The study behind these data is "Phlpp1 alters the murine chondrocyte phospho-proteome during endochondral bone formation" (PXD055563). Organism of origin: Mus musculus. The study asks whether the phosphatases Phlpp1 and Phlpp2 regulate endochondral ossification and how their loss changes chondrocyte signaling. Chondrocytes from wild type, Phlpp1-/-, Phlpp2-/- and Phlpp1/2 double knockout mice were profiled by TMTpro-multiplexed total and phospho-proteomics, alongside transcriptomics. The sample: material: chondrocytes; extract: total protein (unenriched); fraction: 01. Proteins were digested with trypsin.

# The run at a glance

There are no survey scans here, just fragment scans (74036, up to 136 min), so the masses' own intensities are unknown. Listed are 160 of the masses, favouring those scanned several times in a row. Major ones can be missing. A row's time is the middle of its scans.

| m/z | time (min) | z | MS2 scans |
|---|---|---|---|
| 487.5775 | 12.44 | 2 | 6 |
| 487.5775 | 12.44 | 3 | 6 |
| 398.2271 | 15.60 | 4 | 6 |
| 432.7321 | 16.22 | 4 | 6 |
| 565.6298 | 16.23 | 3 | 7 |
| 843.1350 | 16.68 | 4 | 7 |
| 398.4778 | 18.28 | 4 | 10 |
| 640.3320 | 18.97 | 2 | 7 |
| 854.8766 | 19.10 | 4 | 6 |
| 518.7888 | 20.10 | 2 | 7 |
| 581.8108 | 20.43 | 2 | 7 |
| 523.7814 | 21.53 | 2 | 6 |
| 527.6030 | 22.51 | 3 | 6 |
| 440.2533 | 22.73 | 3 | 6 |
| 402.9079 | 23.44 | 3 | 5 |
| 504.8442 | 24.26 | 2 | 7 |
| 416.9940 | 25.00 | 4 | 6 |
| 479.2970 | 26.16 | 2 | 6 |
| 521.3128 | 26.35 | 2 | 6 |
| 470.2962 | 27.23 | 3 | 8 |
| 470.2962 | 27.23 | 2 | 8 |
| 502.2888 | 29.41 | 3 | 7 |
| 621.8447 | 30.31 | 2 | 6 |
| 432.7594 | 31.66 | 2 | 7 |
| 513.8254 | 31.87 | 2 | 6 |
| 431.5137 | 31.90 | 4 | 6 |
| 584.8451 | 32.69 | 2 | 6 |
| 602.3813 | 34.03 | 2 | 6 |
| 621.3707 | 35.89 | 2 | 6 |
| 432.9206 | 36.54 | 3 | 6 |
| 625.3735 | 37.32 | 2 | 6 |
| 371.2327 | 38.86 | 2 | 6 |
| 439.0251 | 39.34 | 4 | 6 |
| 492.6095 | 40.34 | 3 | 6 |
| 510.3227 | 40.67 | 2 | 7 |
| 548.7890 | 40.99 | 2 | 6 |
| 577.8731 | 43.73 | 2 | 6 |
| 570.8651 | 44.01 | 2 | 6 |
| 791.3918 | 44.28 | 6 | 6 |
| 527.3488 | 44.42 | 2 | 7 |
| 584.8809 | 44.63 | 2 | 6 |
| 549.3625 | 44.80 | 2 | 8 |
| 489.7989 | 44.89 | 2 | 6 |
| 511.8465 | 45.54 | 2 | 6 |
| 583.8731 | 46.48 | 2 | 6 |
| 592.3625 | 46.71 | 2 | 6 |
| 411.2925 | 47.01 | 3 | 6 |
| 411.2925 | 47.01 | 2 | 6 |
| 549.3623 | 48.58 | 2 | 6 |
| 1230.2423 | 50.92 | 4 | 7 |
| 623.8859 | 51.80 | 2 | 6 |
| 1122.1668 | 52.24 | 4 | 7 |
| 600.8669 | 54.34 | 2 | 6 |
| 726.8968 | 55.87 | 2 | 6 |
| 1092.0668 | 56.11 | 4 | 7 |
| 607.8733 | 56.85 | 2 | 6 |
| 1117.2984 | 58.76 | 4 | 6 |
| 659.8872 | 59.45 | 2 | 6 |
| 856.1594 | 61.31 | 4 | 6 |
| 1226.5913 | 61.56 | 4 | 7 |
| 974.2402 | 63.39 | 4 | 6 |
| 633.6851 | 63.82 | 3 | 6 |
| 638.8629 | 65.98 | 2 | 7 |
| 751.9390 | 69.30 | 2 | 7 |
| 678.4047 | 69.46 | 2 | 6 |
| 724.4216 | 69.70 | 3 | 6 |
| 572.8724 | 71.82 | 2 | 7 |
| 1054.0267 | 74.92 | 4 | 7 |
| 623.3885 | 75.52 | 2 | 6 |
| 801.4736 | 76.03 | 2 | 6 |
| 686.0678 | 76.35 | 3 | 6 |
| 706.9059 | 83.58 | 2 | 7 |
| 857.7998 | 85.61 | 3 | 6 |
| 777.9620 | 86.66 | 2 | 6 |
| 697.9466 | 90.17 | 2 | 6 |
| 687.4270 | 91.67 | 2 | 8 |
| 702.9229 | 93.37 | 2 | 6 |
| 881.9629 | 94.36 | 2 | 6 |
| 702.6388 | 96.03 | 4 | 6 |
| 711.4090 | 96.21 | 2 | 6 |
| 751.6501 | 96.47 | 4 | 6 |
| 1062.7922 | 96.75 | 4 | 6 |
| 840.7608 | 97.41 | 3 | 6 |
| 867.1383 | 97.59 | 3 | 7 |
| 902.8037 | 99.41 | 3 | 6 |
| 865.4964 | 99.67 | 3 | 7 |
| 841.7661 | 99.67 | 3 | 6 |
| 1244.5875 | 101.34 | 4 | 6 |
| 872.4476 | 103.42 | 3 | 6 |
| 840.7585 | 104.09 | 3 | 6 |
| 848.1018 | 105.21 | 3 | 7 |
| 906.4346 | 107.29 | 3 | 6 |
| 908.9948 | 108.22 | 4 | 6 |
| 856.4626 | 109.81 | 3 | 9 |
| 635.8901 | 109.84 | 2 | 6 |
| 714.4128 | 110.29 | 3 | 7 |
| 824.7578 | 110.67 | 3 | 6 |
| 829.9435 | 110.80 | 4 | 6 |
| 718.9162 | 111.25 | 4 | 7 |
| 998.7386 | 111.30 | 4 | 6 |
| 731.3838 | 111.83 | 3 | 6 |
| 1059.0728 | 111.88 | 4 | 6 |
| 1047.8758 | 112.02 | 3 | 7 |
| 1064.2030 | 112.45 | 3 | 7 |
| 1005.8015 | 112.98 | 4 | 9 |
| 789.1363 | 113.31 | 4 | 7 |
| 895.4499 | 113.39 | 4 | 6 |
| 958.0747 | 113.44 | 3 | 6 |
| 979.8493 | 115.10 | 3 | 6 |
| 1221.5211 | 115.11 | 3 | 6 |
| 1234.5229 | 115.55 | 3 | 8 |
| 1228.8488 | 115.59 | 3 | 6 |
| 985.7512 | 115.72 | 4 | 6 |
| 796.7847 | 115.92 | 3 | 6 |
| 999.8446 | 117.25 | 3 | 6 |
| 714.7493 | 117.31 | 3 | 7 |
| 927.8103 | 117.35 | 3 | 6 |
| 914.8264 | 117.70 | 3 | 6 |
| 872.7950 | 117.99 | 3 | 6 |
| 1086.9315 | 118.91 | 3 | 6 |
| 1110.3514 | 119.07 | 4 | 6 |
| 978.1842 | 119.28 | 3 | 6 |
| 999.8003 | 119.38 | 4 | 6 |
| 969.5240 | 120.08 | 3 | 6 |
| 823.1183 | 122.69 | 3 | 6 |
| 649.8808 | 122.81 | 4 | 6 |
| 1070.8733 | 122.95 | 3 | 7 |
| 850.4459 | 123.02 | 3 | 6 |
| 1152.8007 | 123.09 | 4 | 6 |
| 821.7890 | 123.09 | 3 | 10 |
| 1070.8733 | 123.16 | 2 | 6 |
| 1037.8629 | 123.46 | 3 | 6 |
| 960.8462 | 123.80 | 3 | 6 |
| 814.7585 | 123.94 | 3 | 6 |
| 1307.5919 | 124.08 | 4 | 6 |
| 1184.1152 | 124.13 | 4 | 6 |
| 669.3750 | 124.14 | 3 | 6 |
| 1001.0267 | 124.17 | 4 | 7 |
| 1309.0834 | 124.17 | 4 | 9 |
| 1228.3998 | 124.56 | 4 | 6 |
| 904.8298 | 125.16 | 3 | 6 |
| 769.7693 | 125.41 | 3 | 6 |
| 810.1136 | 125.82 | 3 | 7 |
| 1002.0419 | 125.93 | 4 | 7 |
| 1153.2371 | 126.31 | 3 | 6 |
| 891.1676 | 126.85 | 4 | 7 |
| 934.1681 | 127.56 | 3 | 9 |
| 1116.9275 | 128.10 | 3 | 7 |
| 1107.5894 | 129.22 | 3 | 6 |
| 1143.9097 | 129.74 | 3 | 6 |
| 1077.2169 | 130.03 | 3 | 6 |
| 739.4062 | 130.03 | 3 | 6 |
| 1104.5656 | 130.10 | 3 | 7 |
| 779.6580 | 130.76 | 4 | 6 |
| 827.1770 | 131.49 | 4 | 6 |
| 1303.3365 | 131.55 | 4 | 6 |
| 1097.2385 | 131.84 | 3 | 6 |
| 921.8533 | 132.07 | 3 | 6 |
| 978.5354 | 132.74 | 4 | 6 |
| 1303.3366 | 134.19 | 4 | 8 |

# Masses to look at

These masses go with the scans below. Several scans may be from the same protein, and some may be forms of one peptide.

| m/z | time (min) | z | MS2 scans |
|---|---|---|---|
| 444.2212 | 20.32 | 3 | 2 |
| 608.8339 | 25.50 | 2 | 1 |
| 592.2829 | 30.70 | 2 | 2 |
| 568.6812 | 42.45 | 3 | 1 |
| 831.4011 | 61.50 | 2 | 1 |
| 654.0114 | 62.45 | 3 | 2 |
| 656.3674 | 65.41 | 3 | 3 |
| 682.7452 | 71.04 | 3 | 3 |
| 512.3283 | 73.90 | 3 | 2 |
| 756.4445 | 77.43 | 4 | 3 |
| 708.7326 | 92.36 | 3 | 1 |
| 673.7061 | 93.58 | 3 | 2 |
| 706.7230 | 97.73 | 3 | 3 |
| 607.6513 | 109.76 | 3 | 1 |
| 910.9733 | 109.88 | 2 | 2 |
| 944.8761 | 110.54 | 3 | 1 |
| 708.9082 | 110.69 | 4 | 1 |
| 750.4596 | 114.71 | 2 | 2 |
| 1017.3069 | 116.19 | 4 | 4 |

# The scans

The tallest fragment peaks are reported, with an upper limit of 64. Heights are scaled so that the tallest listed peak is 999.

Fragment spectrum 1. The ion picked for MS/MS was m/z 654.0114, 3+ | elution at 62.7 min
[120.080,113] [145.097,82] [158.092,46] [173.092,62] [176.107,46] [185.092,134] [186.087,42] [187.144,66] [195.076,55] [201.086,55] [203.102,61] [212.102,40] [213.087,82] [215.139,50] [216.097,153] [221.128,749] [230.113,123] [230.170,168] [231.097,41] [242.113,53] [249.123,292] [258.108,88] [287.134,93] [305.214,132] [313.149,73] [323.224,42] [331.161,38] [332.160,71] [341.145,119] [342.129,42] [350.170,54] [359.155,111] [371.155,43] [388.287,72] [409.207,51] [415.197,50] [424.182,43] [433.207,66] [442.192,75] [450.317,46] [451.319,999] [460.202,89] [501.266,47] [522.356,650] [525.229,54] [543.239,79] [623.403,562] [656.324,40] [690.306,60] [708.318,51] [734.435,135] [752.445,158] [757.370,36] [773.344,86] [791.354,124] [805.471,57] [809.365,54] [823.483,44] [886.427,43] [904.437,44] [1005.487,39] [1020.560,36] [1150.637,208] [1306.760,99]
Likeliest peptide: TFTTQETITNAETAK[TMTpro]
Posterior probability: 99%
Source protein: Glucose-6-phosphate isomerase (Gpi, P06745)
Labelled peaks:
451.32  y1
221.13  a2
522.36  y2
623.40  y3
249.12  b2
752.45  y4
216.10  TN internal
734.44  y4-H2O
185.09  TT-H2O internal
305.21  whole tag
791.35  b7-H2O
230.11  TQ internal
341.15  TQE-H2O internal
120.08  immonium F
359.16  TQE internal
287.13  TNA internal
460.20  TTQE internal
258.11  QE internal
213.09  ET-H2O internal
145.10  TA-CO internal
313.15  TTQ-H2O internal
332.16  b3-H2O
433.21  b4-H2O
187.14  TI-CO internal
173.09  TA internal
203.10  TT internal
690.31  b6-H2O
805.47  y5-H2O
201.09  AE internal
809.37  b7
350.17  b3
708.32  b6
215.14  TI internal
158.09  NA-CO internal
904.44  b8-H2O
823.48  y5
186.09  NA internal
231.10  ET internal
212.10  TQ-H2O internal
1005.49  b9-H2O
331.16  TTQ internal
1020.56  y7-H2O

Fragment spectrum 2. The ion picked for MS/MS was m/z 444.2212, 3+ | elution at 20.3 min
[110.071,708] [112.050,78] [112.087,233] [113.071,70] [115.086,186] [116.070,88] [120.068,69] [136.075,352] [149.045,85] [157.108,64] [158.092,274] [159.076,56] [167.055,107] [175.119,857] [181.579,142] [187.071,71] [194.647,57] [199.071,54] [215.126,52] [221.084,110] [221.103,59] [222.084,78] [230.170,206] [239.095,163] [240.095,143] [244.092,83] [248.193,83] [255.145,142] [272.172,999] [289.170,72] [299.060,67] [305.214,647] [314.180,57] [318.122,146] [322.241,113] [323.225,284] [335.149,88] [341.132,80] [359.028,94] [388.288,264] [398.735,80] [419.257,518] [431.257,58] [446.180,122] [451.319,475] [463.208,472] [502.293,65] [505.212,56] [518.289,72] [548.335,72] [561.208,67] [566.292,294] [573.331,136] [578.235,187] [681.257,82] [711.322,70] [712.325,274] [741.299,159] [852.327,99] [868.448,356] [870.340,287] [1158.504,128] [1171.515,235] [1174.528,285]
Likeliest peptide: [TMTpro]-REYDQC[Carbamidomethyl]R
Posterior probability: 99%
Source protein: UBX domain-containing protein 1 (Ubxn1, Q922Y1)
Labelled peaks:
175.12  y1
305.21  whole tag
463.21  y3
868.45  b4
136.08  immonium Y
870.34  y6
158.09  y1-NH3
112.09  immonium R-NH3
578.24  y4
741.30  y5
318.12  y2-NH3
573.33  b2-NH3
446.18  y3-NH3
852.33  y6-H2O
335.15  y2
561.21  y4-NH3
157.11  y1-H2O

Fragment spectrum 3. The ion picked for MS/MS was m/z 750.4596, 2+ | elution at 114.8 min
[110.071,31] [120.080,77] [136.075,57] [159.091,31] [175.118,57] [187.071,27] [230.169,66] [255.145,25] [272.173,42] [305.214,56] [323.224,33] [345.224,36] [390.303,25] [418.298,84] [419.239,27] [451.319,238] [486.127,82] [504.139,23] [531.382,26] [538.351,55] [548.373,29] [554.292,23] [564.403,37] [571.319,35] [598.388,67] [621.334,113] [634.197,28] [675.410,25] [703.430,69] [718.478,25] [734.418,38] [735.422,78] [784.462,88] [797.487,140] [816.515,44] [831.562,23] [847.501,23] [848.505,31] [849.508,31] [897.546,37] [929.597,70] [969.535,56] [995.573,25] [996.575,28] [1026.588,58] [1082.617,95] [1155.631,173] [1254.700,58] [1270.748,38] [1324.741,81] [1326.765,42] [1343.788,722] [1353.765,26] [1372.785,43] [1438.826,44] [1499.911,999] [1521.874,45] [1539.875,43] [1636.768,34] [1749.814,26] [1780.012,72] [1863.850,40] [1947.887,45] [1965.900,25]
Likeliest peptide: [TMTpro]-LLGDLLPEAVR
Posterior probability: 99%
Source protein: Probable E3 ubiquitin-protein ligase IRF2BPL (Irf2bpl, Q8K3X4)
Labelled peaks:
1499.91  precursor
797.49  y7
1082.62  y10
418.30  b1
929.60  b6
703.43  b4
175.12  y1
969.54  y9
305.21  whole tag
816.52  b5
345.22  y3
571.32  y5
531.38  b2
390.30  a1
554.29  y5-NH3

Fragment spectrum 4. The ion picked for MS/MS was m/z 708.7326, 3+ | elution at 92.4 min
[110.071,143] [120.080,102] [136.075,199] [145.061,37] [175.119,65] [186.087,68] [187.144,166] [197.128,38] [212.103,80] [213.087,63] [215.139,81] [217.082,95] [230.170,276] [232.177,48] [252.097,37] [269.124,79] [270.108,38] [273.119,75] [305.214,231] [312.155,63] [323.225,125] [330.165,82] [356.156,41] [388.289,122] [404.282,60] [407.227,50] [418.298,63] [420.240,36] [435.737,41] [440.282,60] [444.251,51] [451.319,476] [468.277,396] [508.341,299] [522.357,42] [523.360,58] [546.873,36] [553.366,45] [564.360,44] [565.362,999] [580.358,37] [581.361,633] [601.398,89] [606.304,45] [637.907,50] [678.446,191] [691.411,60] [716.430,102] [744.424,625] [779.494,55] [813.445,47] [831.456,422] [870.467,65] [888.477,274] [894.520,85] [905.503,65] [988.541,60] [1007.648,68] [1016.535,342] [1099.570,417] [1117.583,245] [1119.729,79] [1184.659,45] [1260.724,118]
Likeliest peptide: [TMTpro]-YLYSGQTLDTLGGK[TMTpro]
Posterior probability: 99%
Source protein: Transforming growth factor-beta-induced protein ig-h3 (Tgfbi, P82198)
Labelled peaks:
565.36  y3
581.36  b2
744.42  b3
451.32  y1
831.46  b4
1099.57  b7-H2O
468.28  b1
1016.54  b6
508.34  y2
888.48  b5
1117.58  b7
305.21  whole tag
136.08  immonium Y
678.45  y4
187.14  TL-CO internal
716.43  a3
217.08  DT internal
894.52  y6
330.17  TLD internal
215.14  TL internal
273.12  SGQ internal
186.09  GQ internal
870.47  b5-H2O
312.16  TLD-H2O internal
988.54  a6
440.28  a1
779.49  y5
813.45  b4-H2O
553.37  a2
197.13  TL-H2O internal
145.06  SG internal

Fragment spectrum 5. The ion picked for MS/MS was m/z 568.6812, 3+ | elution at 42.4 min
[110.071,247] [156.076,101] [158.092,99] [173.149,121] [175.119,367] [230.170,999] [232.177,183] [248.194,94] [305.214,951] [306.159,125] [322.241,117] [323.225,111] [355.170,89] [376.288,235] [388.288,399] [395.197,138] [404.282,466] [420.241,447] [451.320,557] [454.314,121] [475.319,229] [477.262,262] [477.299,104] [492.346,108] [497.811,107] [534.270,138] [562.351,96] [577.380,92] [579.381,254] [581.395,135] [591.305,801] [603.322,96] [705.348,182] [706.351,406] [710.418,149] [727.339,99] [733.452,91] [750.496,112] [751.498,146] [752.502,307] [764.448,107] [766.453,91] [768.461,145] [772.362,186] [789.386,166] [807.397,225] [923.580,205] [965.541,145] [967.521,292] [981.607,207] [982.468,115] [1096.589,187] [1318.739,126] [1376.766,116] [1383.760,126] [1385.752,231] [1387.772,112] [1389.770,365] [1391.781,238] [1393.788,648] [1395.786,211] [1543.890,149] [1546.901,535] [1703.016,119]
Likeliest peptide: [TMTpro]-K[TMTpro]GEAMQK[TMTpro]
Posterior probability: 90%
Source protein: Structural maintenance of chromosomes flexible hinge domain-containing protein 1 (Smchd1, Q6P5D8)
Labelled peaks:
305.21  whole tag
451.32  y1
967.52  y6
579.38  y2
923.58  b3
710.42  y3
497.81  b4²⁺
562.35  y2-NH3

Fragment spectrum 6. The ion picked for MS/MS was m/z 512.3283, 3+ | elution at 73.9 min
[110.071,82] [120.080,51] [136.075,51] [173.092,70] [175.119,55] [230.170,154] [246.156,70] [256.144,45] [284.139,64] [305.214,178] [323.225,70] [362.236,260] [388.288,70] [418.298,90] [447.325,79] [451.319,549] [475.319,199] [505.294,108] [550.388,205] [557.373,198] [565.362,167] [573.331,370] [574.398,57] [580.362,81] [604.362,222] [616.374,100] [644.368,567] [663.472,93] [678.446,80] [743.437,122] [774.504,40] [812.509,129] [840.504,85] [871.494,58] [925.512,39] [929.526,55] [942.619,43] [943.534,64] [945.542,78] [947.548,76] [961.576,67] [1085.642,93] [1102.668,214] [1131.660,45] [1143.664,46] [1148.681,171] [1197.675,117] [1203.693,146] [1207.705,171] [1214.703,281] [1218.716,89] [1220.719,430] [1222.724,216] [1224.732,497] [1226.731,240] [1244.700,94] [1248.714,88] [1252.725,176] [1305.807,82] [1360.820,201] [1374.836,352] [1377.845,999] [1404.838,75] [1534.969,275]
Likeliest peptide: [TMTpro]-IRPWINK[TMTpro]
Posterior probability: 90%
Source protein: RNA-binding protein 25 (Rbm25, B2RY56)
Labelled peaks:
451.32  y1
1534.97  precursor
557.37  b2-NH3
305.21  whole tag
565.36  y2
418.30  b1
840.50  b4-NH3
678.45  y3
961.58  y5
574.40  b2

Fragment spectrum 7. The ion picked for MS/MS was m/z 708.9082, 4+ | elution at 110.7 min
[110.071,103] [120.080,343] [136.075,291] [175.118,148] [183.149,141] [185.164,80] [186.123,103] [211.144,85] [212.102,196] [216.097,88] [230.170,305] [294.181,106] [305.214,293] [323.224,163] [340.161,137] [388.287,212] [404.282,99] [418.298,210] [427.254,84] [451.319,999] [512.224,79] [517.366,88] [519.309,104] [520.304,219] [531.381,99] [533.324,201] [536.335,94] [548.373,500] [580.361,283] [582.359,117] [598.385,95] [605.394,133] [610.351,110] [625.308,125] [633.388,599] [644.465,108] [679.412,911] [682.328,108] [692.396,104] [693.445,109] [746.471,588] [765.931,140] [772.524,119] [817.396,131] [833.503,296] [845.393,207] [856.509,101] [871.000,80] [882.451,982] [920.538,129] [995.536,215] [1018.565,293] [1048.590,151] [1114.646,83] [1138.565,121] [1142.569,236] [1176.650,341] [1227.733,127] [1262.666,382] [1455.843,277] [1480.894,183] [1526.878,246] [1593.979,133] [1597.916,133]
Likeliest peptide: [TMTpro]-TNILSSQQVIVDVLPNQPMK[TMTpro]
Posterior probability: 99%
Source protein: Structural maintenance of chromosomes flexible hinge domain-containing protein 1 (Smchd1, Q6P5D8)
Labelled peaks:
451.32  y1
679.41  y3
633.39  b3
746.47  b4
1176.65  b8
833.50  b5
305.21  whole tag
1018.57  y6
520.30  b2
1048.59  b7
340.16  PNQ internal
605.39  a3
920.54  b6
582.36  y2
427.25  VIVD internal

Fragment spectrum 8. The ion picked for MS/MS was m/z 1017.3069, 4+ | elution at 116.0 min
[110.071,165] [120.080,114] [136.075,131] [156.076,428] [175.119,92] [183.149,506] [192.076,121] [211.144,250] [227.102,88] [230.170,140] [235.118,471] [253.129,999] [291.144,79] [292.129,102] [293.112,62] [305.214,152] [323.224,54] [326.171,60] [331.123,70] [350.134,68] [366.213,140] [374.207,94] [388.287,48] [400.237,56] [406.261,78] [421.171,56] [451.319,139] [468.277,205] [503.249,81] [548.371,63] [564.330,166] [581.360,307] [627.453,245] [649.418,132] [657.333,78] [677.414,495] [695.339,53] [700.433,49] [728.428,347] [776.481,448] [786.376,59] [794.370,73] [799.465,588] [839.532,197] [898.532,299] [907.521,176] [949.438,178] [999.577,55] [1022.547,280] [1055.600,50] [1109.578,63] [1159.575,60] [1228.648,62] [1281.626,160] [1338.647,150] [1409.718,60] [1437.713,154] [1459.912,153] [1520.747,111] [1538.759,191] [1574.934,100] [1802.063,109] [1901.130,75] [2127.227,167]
Likeliest peptide: [TMTpro]-YLFAVTGN[Deamidated]GLANQGNNPEVQVDTSK[TMTpro]PDILILR
Posterior probability: 85%
Source protein: Glypican-4 (Gpc4, P51655)
Labelled peaks:
799.47  b4
728.43  b3
581.36  b2
898.53  b5
627.45  y5
468.28  b1
839.53  y7
2127.23  y16
1459.91  y10
305.21  whole tag
136.08  immonium Y
120.08  immonium F
1802.06  y13
1574.93  y11
175.12  y1
1901.13  y14
331.12  TGN[Deamidated]G internal
1228.65  b9
326.17  PEV internal
999.58  b6
1055.60  y16-NH3²⁺
700.43  a3

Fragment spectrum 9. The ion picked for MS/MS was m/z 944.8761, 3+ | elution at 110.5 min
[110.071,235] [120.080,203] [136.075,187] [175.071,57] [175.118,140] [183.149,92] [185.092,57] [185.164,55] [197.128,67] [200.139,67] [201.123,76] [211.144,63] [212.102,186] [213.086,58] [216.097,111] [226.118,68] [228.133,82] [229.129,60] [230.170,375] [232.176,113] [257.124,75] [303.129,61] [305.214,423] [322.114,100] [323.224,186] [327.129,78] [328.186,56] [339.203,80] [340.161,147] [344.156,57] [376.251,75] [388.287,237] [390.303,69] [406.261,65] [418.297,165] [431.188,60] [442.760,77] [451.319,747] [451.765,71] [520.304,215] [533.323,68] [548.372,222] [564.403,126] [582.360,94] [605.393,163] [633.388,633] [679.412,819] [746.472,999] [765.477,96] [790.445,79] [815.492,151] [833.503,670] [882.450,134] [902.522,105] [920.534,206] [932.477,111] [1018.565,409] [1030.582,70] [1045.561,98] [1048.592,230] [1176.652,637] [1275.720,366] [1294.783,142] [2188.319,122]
The same neutral mass as scan 7, in a different charge state and at about the same time. Recurring here: scan 7's b5, b6, b7, b8, y1, y2, y3 and y6.
Likeliest peptide: [TMTpro]-TNILSSQQVIVDVLPNQPMK[TMTpro]
Posterior probability: 99%
Source protein: Structural maintenance of chromosomes flexible hinge domain-containing protein 1 (Smchd1, Q6P5D8)
Labelled peaks:
746.47  b4
679.41  y3
451.32  y1
833.50  b5
1176.65  b8
633.39  b3
305.21  whole tag
1018.57  y6
1275.72  b9
1048.59  b7
520.30  b2
920.53  b6
212.10  PN internal
605.39  a3
815.49  b5-H2O
340.16  PNQ internal
216.10  SQ internal
902.52  b6-H2O
582.36  y2
183.15  LP-CO internal
228.13  NI internal
790.45  y4-NH3
201.12  LS internal
257.12  QQ internal
1030.58  b7-H2O
226.12  QP internal
200.14  NI-CO internal
406.26  b1
211.14  LP internal
303.13  SSQ internal
229.13  QQ-CO internal
431.19  SSQQ internal
344.16  SQQ internal
175.07  SS internal
328.19  IVD internal

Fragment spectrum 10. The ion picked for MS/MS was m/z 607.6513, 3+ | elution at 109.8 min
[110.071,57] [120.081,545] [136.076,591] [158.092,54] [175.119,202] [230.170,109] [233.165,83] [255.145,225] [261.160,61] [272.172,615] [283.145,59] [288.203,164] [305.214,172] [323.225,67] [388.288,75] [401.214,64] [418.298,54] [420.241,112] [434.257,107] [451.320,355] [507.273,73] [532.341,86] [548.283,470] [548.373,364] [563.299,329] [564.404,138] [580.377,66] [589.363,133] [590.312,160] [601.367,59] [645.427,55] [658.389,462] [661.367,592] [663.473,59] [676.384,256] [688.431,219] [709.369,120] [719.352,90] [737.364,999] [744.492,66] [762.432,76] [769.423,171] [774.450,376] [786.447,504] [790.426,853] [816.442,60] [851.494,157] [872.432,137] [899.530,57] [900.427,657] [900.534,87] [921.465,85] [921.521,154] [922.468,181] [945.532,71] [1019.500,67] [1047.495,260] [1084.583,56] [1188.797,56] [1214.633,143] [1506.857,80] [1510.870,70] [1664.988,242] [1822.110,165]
Likeliest peptide: [TMTpro]-DSTEYFIIFEPR
Posterior probability: 99%
Source protein: Structural maintenance of chromosomes flexible hinge domain-containing protein 1 (Smchd1, Q6P5D8)
Labelled peaks:
737.36  b4
900.43  b5
272.17  y2
661.37  y5
136.08  immonium Y
120.08  immonium F
548.28  y4
774.45  y6
1047.50  b6
255.15  y2-NH3
175.12  y1
305.21  whole tag
590.31  b3-H2O
921.52  y7
872.43  a5
709.37  a4
420.24  b1
719.35  b4-H2O
233.17  FI-CO internal
507.27  b2
1019.50  a6
401.21  y3
261.16  FI internal
1084.58  y8
158.09  y1-NH3
Probably mixed in: [TMTpro]-EELNMIQGALELR, 3+, precursor 607.34. Ions: y2 288.20, b2 563.30, y5 601.37, y6 658.39, b3 676.38, y7 786.45, b4 790.43, y8 899.53, b5 921.47

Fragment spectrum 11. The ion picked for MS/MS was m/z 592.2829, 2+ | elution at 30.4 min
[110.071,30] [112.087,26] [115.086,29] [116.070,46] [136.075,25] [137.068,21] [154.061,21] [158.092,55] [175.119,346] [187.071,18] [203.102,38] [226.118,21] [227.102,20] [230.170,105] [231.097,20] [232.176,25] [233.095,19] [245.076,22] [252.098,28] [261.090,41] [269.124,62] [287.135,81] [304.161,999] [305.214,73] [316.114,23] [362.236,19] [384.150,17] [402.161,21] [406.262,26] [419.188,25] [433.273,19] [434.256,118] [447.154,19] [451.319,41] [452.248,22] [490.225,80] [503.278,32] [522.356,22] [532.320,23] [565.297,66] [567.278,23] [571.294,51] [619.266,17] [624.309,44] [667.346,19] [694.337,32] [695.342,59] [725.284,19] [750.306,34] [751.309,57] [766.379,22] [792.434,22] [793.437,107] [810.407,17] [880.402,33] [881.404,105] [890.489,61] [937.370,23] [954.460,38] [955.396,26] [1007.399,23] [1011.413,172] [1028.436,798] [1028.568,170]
Likeliest peptide: [TMTpro]-EMEADER
Posterior probability: 99%
Source protein: RNA-binding protein 25 (Rbm25, B2RY56)
Labelled peaks:
304.16  y2
175.12  y1
434.26  b1
287.14  y2-NH3
490.23  y4
305.21  whole tag
565.30  b2
158.09  y1-NH3
261.09  ME internal
750.31  y6
880.40  b5
694.34  b3
406.26  a1
112.09  immonium R-NH3
419.19  y3
316.11  EAD internal
245.08  DE internal
402.16  y3-NH3
233.10  ME-CO internal
447.15  MEAD internal
187.07  AD internal
619.27  y5

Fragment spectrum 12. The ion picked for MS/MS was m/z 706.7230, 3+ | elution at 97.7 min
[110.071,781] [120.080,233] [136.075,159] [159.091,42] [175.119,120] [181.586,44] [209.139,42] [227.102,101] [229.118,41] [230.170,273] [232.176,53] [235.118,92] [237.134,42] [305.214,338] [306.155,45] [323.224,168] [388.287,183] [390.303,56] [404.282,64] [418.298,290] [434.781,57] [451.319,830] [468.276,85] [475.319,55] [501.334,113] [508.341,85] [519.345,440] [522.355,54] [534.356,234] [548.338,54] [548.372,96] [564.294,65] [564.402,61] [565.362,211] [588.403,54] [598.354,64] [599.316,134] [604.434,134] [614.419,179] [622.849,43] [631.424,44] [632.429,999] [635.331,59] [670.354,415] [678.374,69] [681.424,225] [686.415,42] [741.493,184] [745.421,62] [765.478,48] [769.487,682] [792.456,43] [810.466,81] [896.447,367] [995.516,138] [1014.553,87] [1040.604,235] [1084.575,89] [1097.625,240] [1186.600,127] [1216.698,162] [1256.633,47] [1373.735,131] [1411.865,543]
Likeliest peptide: [TMTpro]-LTLHVGDGFEFM[Oxidation]K[TMTpro]
Posterior probability: 99%
Source protein: Spermidine synthase (Srm, Q64674)
Labelled peaks:
632.43  b3
451.32  y1
110.07  immonium H
769.49  b4
519.35  b2
305.21  whole tag
418.30  b1
1097.63  b8
1040.60  b7
534.36  y2-CH4SO
120.08  immonium F
681.42  y3-CH4SO
741.49  a4
614.42  b3-H2O
604.43  a3
1373.74  b10
1186.60  y8-CH4SO
501.33  b2-H2O
1014.55  y6-CH4SO
810.47  y4-CH4SO
598.35  y2
745.42  y3
434.78  b5²⁺
390.30  a1
622.85  b9²⁺
237.13  HV internal
209.14  HV-CO internal

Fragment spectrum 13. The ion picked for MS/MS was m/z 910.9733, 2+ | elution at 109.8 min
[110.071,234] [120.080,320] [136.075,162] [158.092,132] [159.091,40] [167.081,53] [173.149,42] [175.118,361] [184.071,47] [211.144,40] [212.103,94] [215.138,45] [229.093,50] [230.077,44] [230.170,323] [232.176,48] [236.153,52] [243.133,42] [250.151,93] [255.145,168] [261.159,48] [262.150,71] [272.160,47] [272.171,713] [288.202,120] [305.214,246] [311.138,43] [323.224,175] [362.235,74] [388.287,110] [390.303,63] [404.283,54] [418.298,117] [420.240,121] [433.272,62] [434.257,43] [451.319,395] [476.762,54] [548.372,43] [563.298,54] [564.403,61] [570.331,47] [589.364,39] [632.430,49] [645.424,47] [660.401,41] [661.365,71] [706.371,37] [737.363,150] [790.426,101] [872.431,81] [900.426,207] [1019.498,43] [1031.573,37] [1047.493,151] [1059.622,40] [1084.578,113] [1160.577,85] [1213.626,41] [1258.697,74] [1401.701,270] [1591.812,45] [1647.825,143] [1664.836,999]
Same neutral mass as scan 10, in a different charge state and at about the same time. The peaks in common include scan 10's b1, b4, b5, b6, y1, y2, y5 and y8.
Likeliest peptide: [TMTpro]-DSTEYFIIFEPR
Posterior probability: 99%
Source protein: Structural maintenance of chromosomes flexible hinge domain-containing protein 1 (Smchd1, Q6P5D8)
Labelled peaks:
272.17  y2
175.12  y1
120.08  immonium F
1401.70  y11
305.21  whole tag
900.43  b5
255.15  y2-NH3
136.08  immonium Y
1047.49  b6
737.36  b4
158.09  y1-NH3
420.24  b1
1084.58  y8
1160.58  b7
872.43  a5
661.37  y5
1019.50  a6
1213.63  y9

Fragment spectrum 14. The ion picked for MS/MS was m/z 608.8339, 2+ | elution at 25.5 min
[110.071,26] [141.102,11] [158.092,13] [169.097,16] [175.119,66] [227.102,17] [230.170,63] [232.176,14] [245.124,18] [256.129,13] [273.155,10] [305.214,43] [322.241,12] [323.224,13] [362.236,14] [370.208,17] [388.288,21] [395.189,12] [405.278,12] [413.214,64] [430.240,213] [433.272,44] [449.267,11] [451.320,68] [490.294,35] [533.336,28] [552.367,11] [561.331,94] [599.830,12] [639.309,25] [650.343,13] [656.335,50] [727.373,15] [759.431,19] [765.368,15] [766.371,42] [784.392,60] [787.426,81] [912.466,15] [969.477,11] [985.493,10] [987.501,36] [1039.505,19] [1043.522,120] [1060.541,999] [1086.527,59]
Likeliest peptide: [TMTpro]-QGAPEPASR
Posterior probability: 99%
Source protein: Condensin-2 complex subunit H2 (Ncaph2, Q8BSP2)
Labelled peaks:
430.24  y4
561.33  b3
787.43  b5
175.12  y1
413.21  y4-NH3
784.39  y8
656.34  y6
433.27  b1
305.21  whole tag
490.29  b2
533.34  a3
639.31  y6-NH3
759.43  a5
245.12  y2-NH3
727.37  y7
158.09  y1-NH3
256.13  PAS internal
599.83  precursor-H2O²⁺
395.19  APEP internal
405.28  a1

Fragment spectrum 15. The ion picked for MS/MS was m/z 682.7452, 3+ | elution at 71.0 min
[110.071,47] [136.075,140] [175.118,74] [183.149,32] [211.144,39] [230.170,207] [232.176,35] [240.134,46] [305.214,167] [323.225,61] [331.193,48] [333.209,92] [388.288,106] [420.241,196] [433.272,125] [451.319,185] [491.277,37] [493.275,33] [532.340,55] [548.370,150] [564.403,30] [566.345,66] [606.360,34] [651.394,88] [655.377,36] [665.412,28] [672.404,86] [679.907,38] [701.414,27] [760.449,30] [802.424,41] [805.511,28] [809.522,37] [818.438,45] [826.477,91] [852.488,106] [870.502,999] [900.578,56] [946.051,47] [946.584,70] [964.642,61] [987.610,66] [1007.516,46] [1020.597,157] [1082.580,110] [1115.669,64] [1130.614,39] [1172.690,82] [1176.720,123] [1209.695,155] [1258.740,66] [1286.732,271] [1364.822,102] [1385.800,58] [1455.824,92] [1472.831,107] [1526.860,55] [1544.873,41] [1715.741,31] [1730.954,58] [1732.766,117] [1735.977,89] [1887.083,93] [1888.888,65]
Likeliest peptide: [TMTpro]-QVK[TMTpro]PDPTPLLSSR
Posterior probability: 99%
Source protein: Activating signal cointegrator 1 complex subunit 2 (Ascc2, Q91WR3)
Labelled peaks:
870.50  y8
305.21  whole tag
433.27  b1
1176.72  b5
1082.58  y10
852.49  y8-H2O
672.40  y6
175.12  y1
964.64  b3
532.34  b2
655.38  y6-NH3

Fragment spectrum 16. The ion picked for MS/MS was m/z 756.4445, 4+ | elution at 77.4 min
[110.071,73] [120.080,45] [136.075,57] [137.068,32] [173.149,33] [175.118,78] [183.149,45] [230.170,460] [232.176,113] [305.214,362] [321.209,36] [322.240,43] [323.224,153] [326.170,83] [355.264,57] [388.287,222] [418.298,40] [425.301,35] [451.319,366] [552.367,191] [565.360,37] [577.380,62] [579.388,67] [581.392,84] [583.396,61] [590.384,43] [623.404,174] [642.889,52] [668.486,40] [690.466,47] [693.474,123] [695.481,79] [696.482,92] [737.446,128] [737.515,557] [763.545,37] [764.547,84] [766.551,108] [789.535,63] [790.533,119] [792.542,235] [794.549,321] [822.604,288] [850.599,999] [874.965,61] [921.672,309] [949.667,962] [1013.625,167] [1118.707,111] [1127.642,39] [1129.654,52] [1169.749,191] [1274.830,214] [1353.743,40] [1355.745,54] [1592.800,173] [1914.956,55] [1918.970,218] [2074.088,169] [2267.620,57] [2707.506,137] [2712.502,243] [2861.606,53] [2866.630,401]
Likeliest peptide: [TMTpro]-K[TMTpro]LVPLDYGEDDK[TMTpro]NATK[TMTpro]
Posterior probability: 99%
Source protein: RNA-binding protein 25 (Rbm25, B2RY56)
Labelled peaks:
850.60  b2
949.67  b3
737.52  b1
451.32  y1
305.21  whole tag
921.67  a3
822.60  a2
1274.83  b6
552.37  y2
1169.75  y5
623.40  y3
2074.09  y13
737.45  y4
326.17  PLD internal
874.97  y10²⁺
136.08  immonium Y
642.89  y6²⁺

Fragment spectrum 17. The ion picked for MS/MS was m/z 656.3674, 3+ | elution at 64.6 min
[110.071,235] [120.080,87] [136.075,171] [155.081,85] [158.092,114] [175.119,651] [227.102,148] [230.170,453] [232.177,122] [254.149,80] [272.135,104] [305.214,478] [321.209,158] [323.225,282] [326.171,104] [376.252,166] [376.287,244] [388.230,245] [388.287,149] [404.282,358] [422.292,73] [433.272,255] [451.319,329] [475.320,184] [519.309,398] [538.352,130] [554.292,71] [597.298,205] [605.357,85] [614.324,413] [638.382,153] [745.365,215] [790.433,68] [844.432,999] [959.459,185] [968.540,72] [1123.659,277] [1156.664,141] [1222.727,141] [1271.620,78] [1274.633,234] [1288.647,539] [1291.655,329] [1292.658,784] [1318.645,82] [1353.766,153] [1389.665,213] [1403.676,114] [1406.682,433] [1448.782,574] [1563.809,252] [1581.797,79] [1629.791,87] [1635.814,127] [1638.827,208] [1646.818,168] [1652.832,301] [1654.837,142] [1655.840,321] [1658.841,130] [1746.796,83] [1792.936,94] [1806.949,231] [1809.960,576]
Likeliest peptide: [TMTpro]-VDGK[TMTpro]DVMPEVNR
Posterior probability: 99%
Source protein: Glucose-6-phosphate isomerase (Gpi, P06745)
Labelled peaks:
844.43  y7
175.12  y1
1448.78  y10
305.21  whole tag
614.32  y5
519.31  b2
404.28  b1
1123.66  b5
1563.81  y11
388.23  y3
376.29  a1
745.37  y6
597.30  y5-NH3
959.46  y8
1353.77  b7
1222.73  b6
158.09  y1-NH3
272.14  y2-NH3
326.17  PEV internal
605.36  DGK[TMTpro] internal
790.43  b9²⁺

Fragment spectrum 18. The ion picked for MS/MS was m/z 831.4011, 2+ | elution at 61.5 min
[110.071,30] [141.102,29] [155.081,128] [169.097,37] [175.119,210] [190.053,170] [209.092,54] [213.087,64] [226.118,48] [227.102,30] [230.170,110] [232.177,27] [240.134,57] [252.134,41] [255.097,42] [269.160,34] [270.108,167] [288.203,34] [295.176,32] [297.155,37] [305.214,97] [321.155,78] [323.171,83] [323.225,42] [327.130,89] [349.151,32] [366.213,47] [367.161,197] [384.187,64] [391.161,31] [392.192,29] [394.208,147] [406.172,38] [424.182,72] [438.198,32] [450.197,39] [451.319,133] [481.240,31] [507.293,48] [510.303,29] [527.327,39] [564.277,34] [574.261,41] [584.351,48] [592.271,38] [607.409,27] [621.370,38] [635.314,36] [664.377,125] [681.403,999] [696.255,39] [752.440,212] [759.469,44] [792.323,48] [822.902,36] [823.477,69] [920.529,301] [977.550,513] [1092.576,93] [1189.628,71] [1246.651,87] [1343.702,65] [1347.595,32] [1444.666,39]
Likeliest peptide: [Acetyl]-M[Oxidation]EPGPDGPAAPGPAAIR
Posterior probability: 99%
Source protein: Spermidine synthase (Srm, Q64674)
Labelled peaks:
681.40  y7
977.55  y11
920.53  y10
752.44  y8
175.12  y1
367.16  PGPD internal
190.05  b1
270.11  GPD internal
394.21  PAAPG internal
155.08  PG internal
664.38  y7-NH3
1092.58  y12
327.13  GPDG internal
1246.65  y14
323.17  APGP internal
424.18  PGPDG internal
1189.63  y13
823.48  y9
1343.70  y15
213.09  PD internal
240.13  PAA internal
209.09  EP-H2O internal
584.35  y6
507.29  PGPAAI internal
226.12  GPA internal
255.10  b2-CH4SO
252.13  PGP internal
527.33  y5
169.10  PA internal
297.16  GPAA internal
288.20  y2
438.20  PDGPA internal
227.10  EP internal
141.10  PA-CO internal
510.30  y5-NH3

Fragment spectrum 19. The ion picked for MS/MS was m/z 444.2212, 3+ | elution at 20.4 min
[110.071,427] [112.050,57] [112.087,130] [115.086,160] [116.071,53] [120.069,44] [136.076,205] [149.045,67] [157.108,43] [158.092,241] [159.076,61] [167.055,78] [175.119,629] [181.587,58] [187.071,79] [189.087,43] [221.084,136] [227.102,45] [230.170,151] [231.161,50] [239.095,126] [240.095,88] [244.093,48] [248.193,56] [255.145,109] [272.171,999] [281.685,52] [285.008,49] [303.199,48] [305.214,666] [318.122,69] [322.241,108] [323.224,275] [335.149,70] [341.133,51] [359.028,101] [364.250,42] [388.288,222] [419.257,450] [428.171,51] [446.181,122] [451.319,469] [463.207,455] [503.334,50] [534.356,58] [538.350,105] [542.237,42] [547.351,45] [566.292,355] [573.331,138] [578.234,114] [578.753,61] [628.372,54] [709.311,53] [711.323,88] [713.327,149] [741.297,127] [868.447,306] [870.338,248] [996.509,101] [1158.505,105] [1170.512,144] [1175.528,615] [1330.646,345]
The same precursor as scan 2 and at about the same time. Recurring here: scan 2's b4, y1, y2, y3, y4, y5 and y6.
Likeliest peptide: [TMTpro]-REYDQC[Carbamidomethyl]R
Posterior probability: 99%
Source protein: UBX domain-containing protein 1 (Ubxn1, Q922Y1)
Labelled peaks:
305.21  whole tag
175.12  y1
463.21  y3
1330.65  precursor
868.45  b4
870.34  y6
158.09  y1-NH3
136.08  immonium Y
573.33  b2-NH3
112.09  immonium R-NH3
741.30  y5
446.18  y3-NH3
578.23  y4
996.51  b5
335.15  y2
318.12  y2-NH3
231.16  b1²⁺
157.11  y1-H2O

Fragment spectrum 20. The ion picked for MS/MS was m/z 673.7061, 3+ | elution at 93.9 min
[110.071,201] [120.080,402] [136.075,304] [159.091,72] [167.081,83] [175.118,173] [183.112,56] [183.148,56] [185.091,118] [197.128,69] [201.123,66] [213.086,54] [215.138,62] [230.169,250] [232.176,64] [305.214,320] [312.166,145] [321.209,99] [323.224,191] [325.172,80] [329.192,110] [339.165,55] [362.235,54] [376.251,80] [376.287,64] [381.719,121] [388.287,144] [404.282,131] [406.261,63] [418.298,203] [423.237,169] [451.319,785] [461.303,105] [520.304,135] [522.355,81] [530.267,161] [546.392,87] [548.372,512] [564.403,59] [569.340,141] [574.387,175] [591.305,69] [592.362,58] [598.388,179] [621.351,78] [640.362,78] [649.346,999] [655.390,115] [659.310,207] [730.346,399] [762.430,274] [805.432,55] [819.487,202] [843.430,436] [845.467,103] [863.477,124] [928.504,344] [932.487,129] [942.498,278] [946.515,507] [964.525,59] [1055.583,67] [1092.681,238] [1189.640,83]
Likeliest peptide: [TMTpro]-GSAEITTLVLAENSPGR
Posterior probability: 99%
Source protein: Structural maintenance of chromosomes flexible hinge domain-containing protein 1 (Smchd1, Q6P5D8)
Labelled peaks:
649.35  b4
946.52  b7-H2O
843.43  y8
730.35  y7
305.21  whole tag
942.50  y9
762.43  b5
659.31  y6
175.12  y1
530.27  y5
312.17  y3-NH3
520.30  b3
863.48  b6
329.19  y3
845.47  b6-H2O
621.35  a4
1055.58  y10
964.53  b7
362.24  b1

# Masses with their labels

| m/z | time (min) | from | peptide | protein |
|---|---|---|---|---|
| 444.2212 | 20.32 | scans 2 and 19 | [TMTpro]-REYDQC[Carbamidomethyl]R | Ubxn1 |
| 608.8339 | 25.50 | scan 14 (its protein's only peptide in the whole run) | [TMTpro]-QGAPEPASR | Ncaph2 (rests on one peptide) |
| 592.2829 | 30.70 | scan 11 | [TMTpro]-EMEADER | Rbm25 |
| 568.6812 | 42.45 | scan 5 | [TMTpro]-K[TMTpro]GEAMQK[TMTpro] | Smchd1 |
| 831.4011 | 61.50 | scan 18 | [Acetyl]-M[Oxidation]EPGPDGPAAPGPAAIR | Srm |
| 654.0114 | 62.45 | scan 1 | TFTTQETITNAETAK[TMTpro] | Gpi |
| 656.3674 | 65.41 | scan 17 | [TMTpro]-VDGK[TMTpro]DVMPEVNR | Gpi |
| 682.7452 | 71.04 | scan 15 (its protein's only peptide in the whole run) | [TMTpro]-QVK[TMTpro]PDPTPLLSSR | Ascc2 (rests on one peptide) |
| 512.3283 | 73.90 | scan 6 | [TMTpro]-IRPWINK[TMTpro] | Rbm25 |
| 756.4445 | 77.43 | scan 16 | [TMTpro]-K[TMTpro]LVPLDYGEDDK[TMTpro]NATK[TMTpro] | Rbm25 |
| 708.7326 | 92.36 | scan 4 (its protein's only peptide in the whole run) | [TMTpro]-YLYSGQTLDTLGGK[TMTpro] | Tgfbi (rests on one peptide) |
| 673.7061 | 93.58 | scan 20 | [TMTpro]-GSAEITTLVLAENSPGR | Smchd1 |
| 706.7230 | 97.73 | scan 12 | [TMTpro]-LTLHVGDGFEFM[Oxidation]K[TMTpro] | Srm |
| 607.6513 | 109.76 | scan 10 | [TMTpro]-DSTEYFIIFEPR | Smchd1 |
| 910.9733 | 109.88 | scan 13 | [TMTpro]-DSTEYFIIFEPR | Smchd1 |
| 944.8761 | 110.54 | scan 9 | [TMTpro]-TNILSSQQVIVDVLPNQPMK[TMTpro] | Smchd1 |
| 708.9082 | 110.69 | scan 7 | [TMTpro]-TNILSSQQVIVDVLPNQPMK[TMTpro] | Smchd1 |
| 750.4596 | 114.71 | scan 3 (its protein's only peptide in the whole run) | [TMTpro]-LLGDLLPEAVR | Irf2bpl (rests on one peptide) |
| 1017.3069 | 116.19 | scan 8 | [TMTpro]-YLFAVTGN[Deamidated]GLANQGNNPEVQVDTSK[TMTpro]PDILILR | Gpc4 |

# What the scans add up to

- Scans 1 and 17: 2 peptides of Glucose-6-phosphate isomerase (Gpi, P06745). These scans cover residues 113-124 and 212-226 of its 558 residues.
- Scans 5, 7, 9, 10, 13 and 20: 4 peptides of Structural maintenance of chromosomes flexible hinge domain-containing protein 1 (Smchd1, Q6P5D8). These scans cover residues 726-732, 1472-1491 and 1569-1597 of its 2007 residues.
- Scans 6, 11 and 16: 3 peptides of RNA-binding protein 25 (Rbm25, B2RY56). These scans cover residues 523-529, 706-721 and 766-772 of its 838 residues.
- Scans 12 and 18: 2 peptides of Spermidine synthase (Srm, Q64674). These scans cover residues 1-17 and 149-161 of its 302 residues.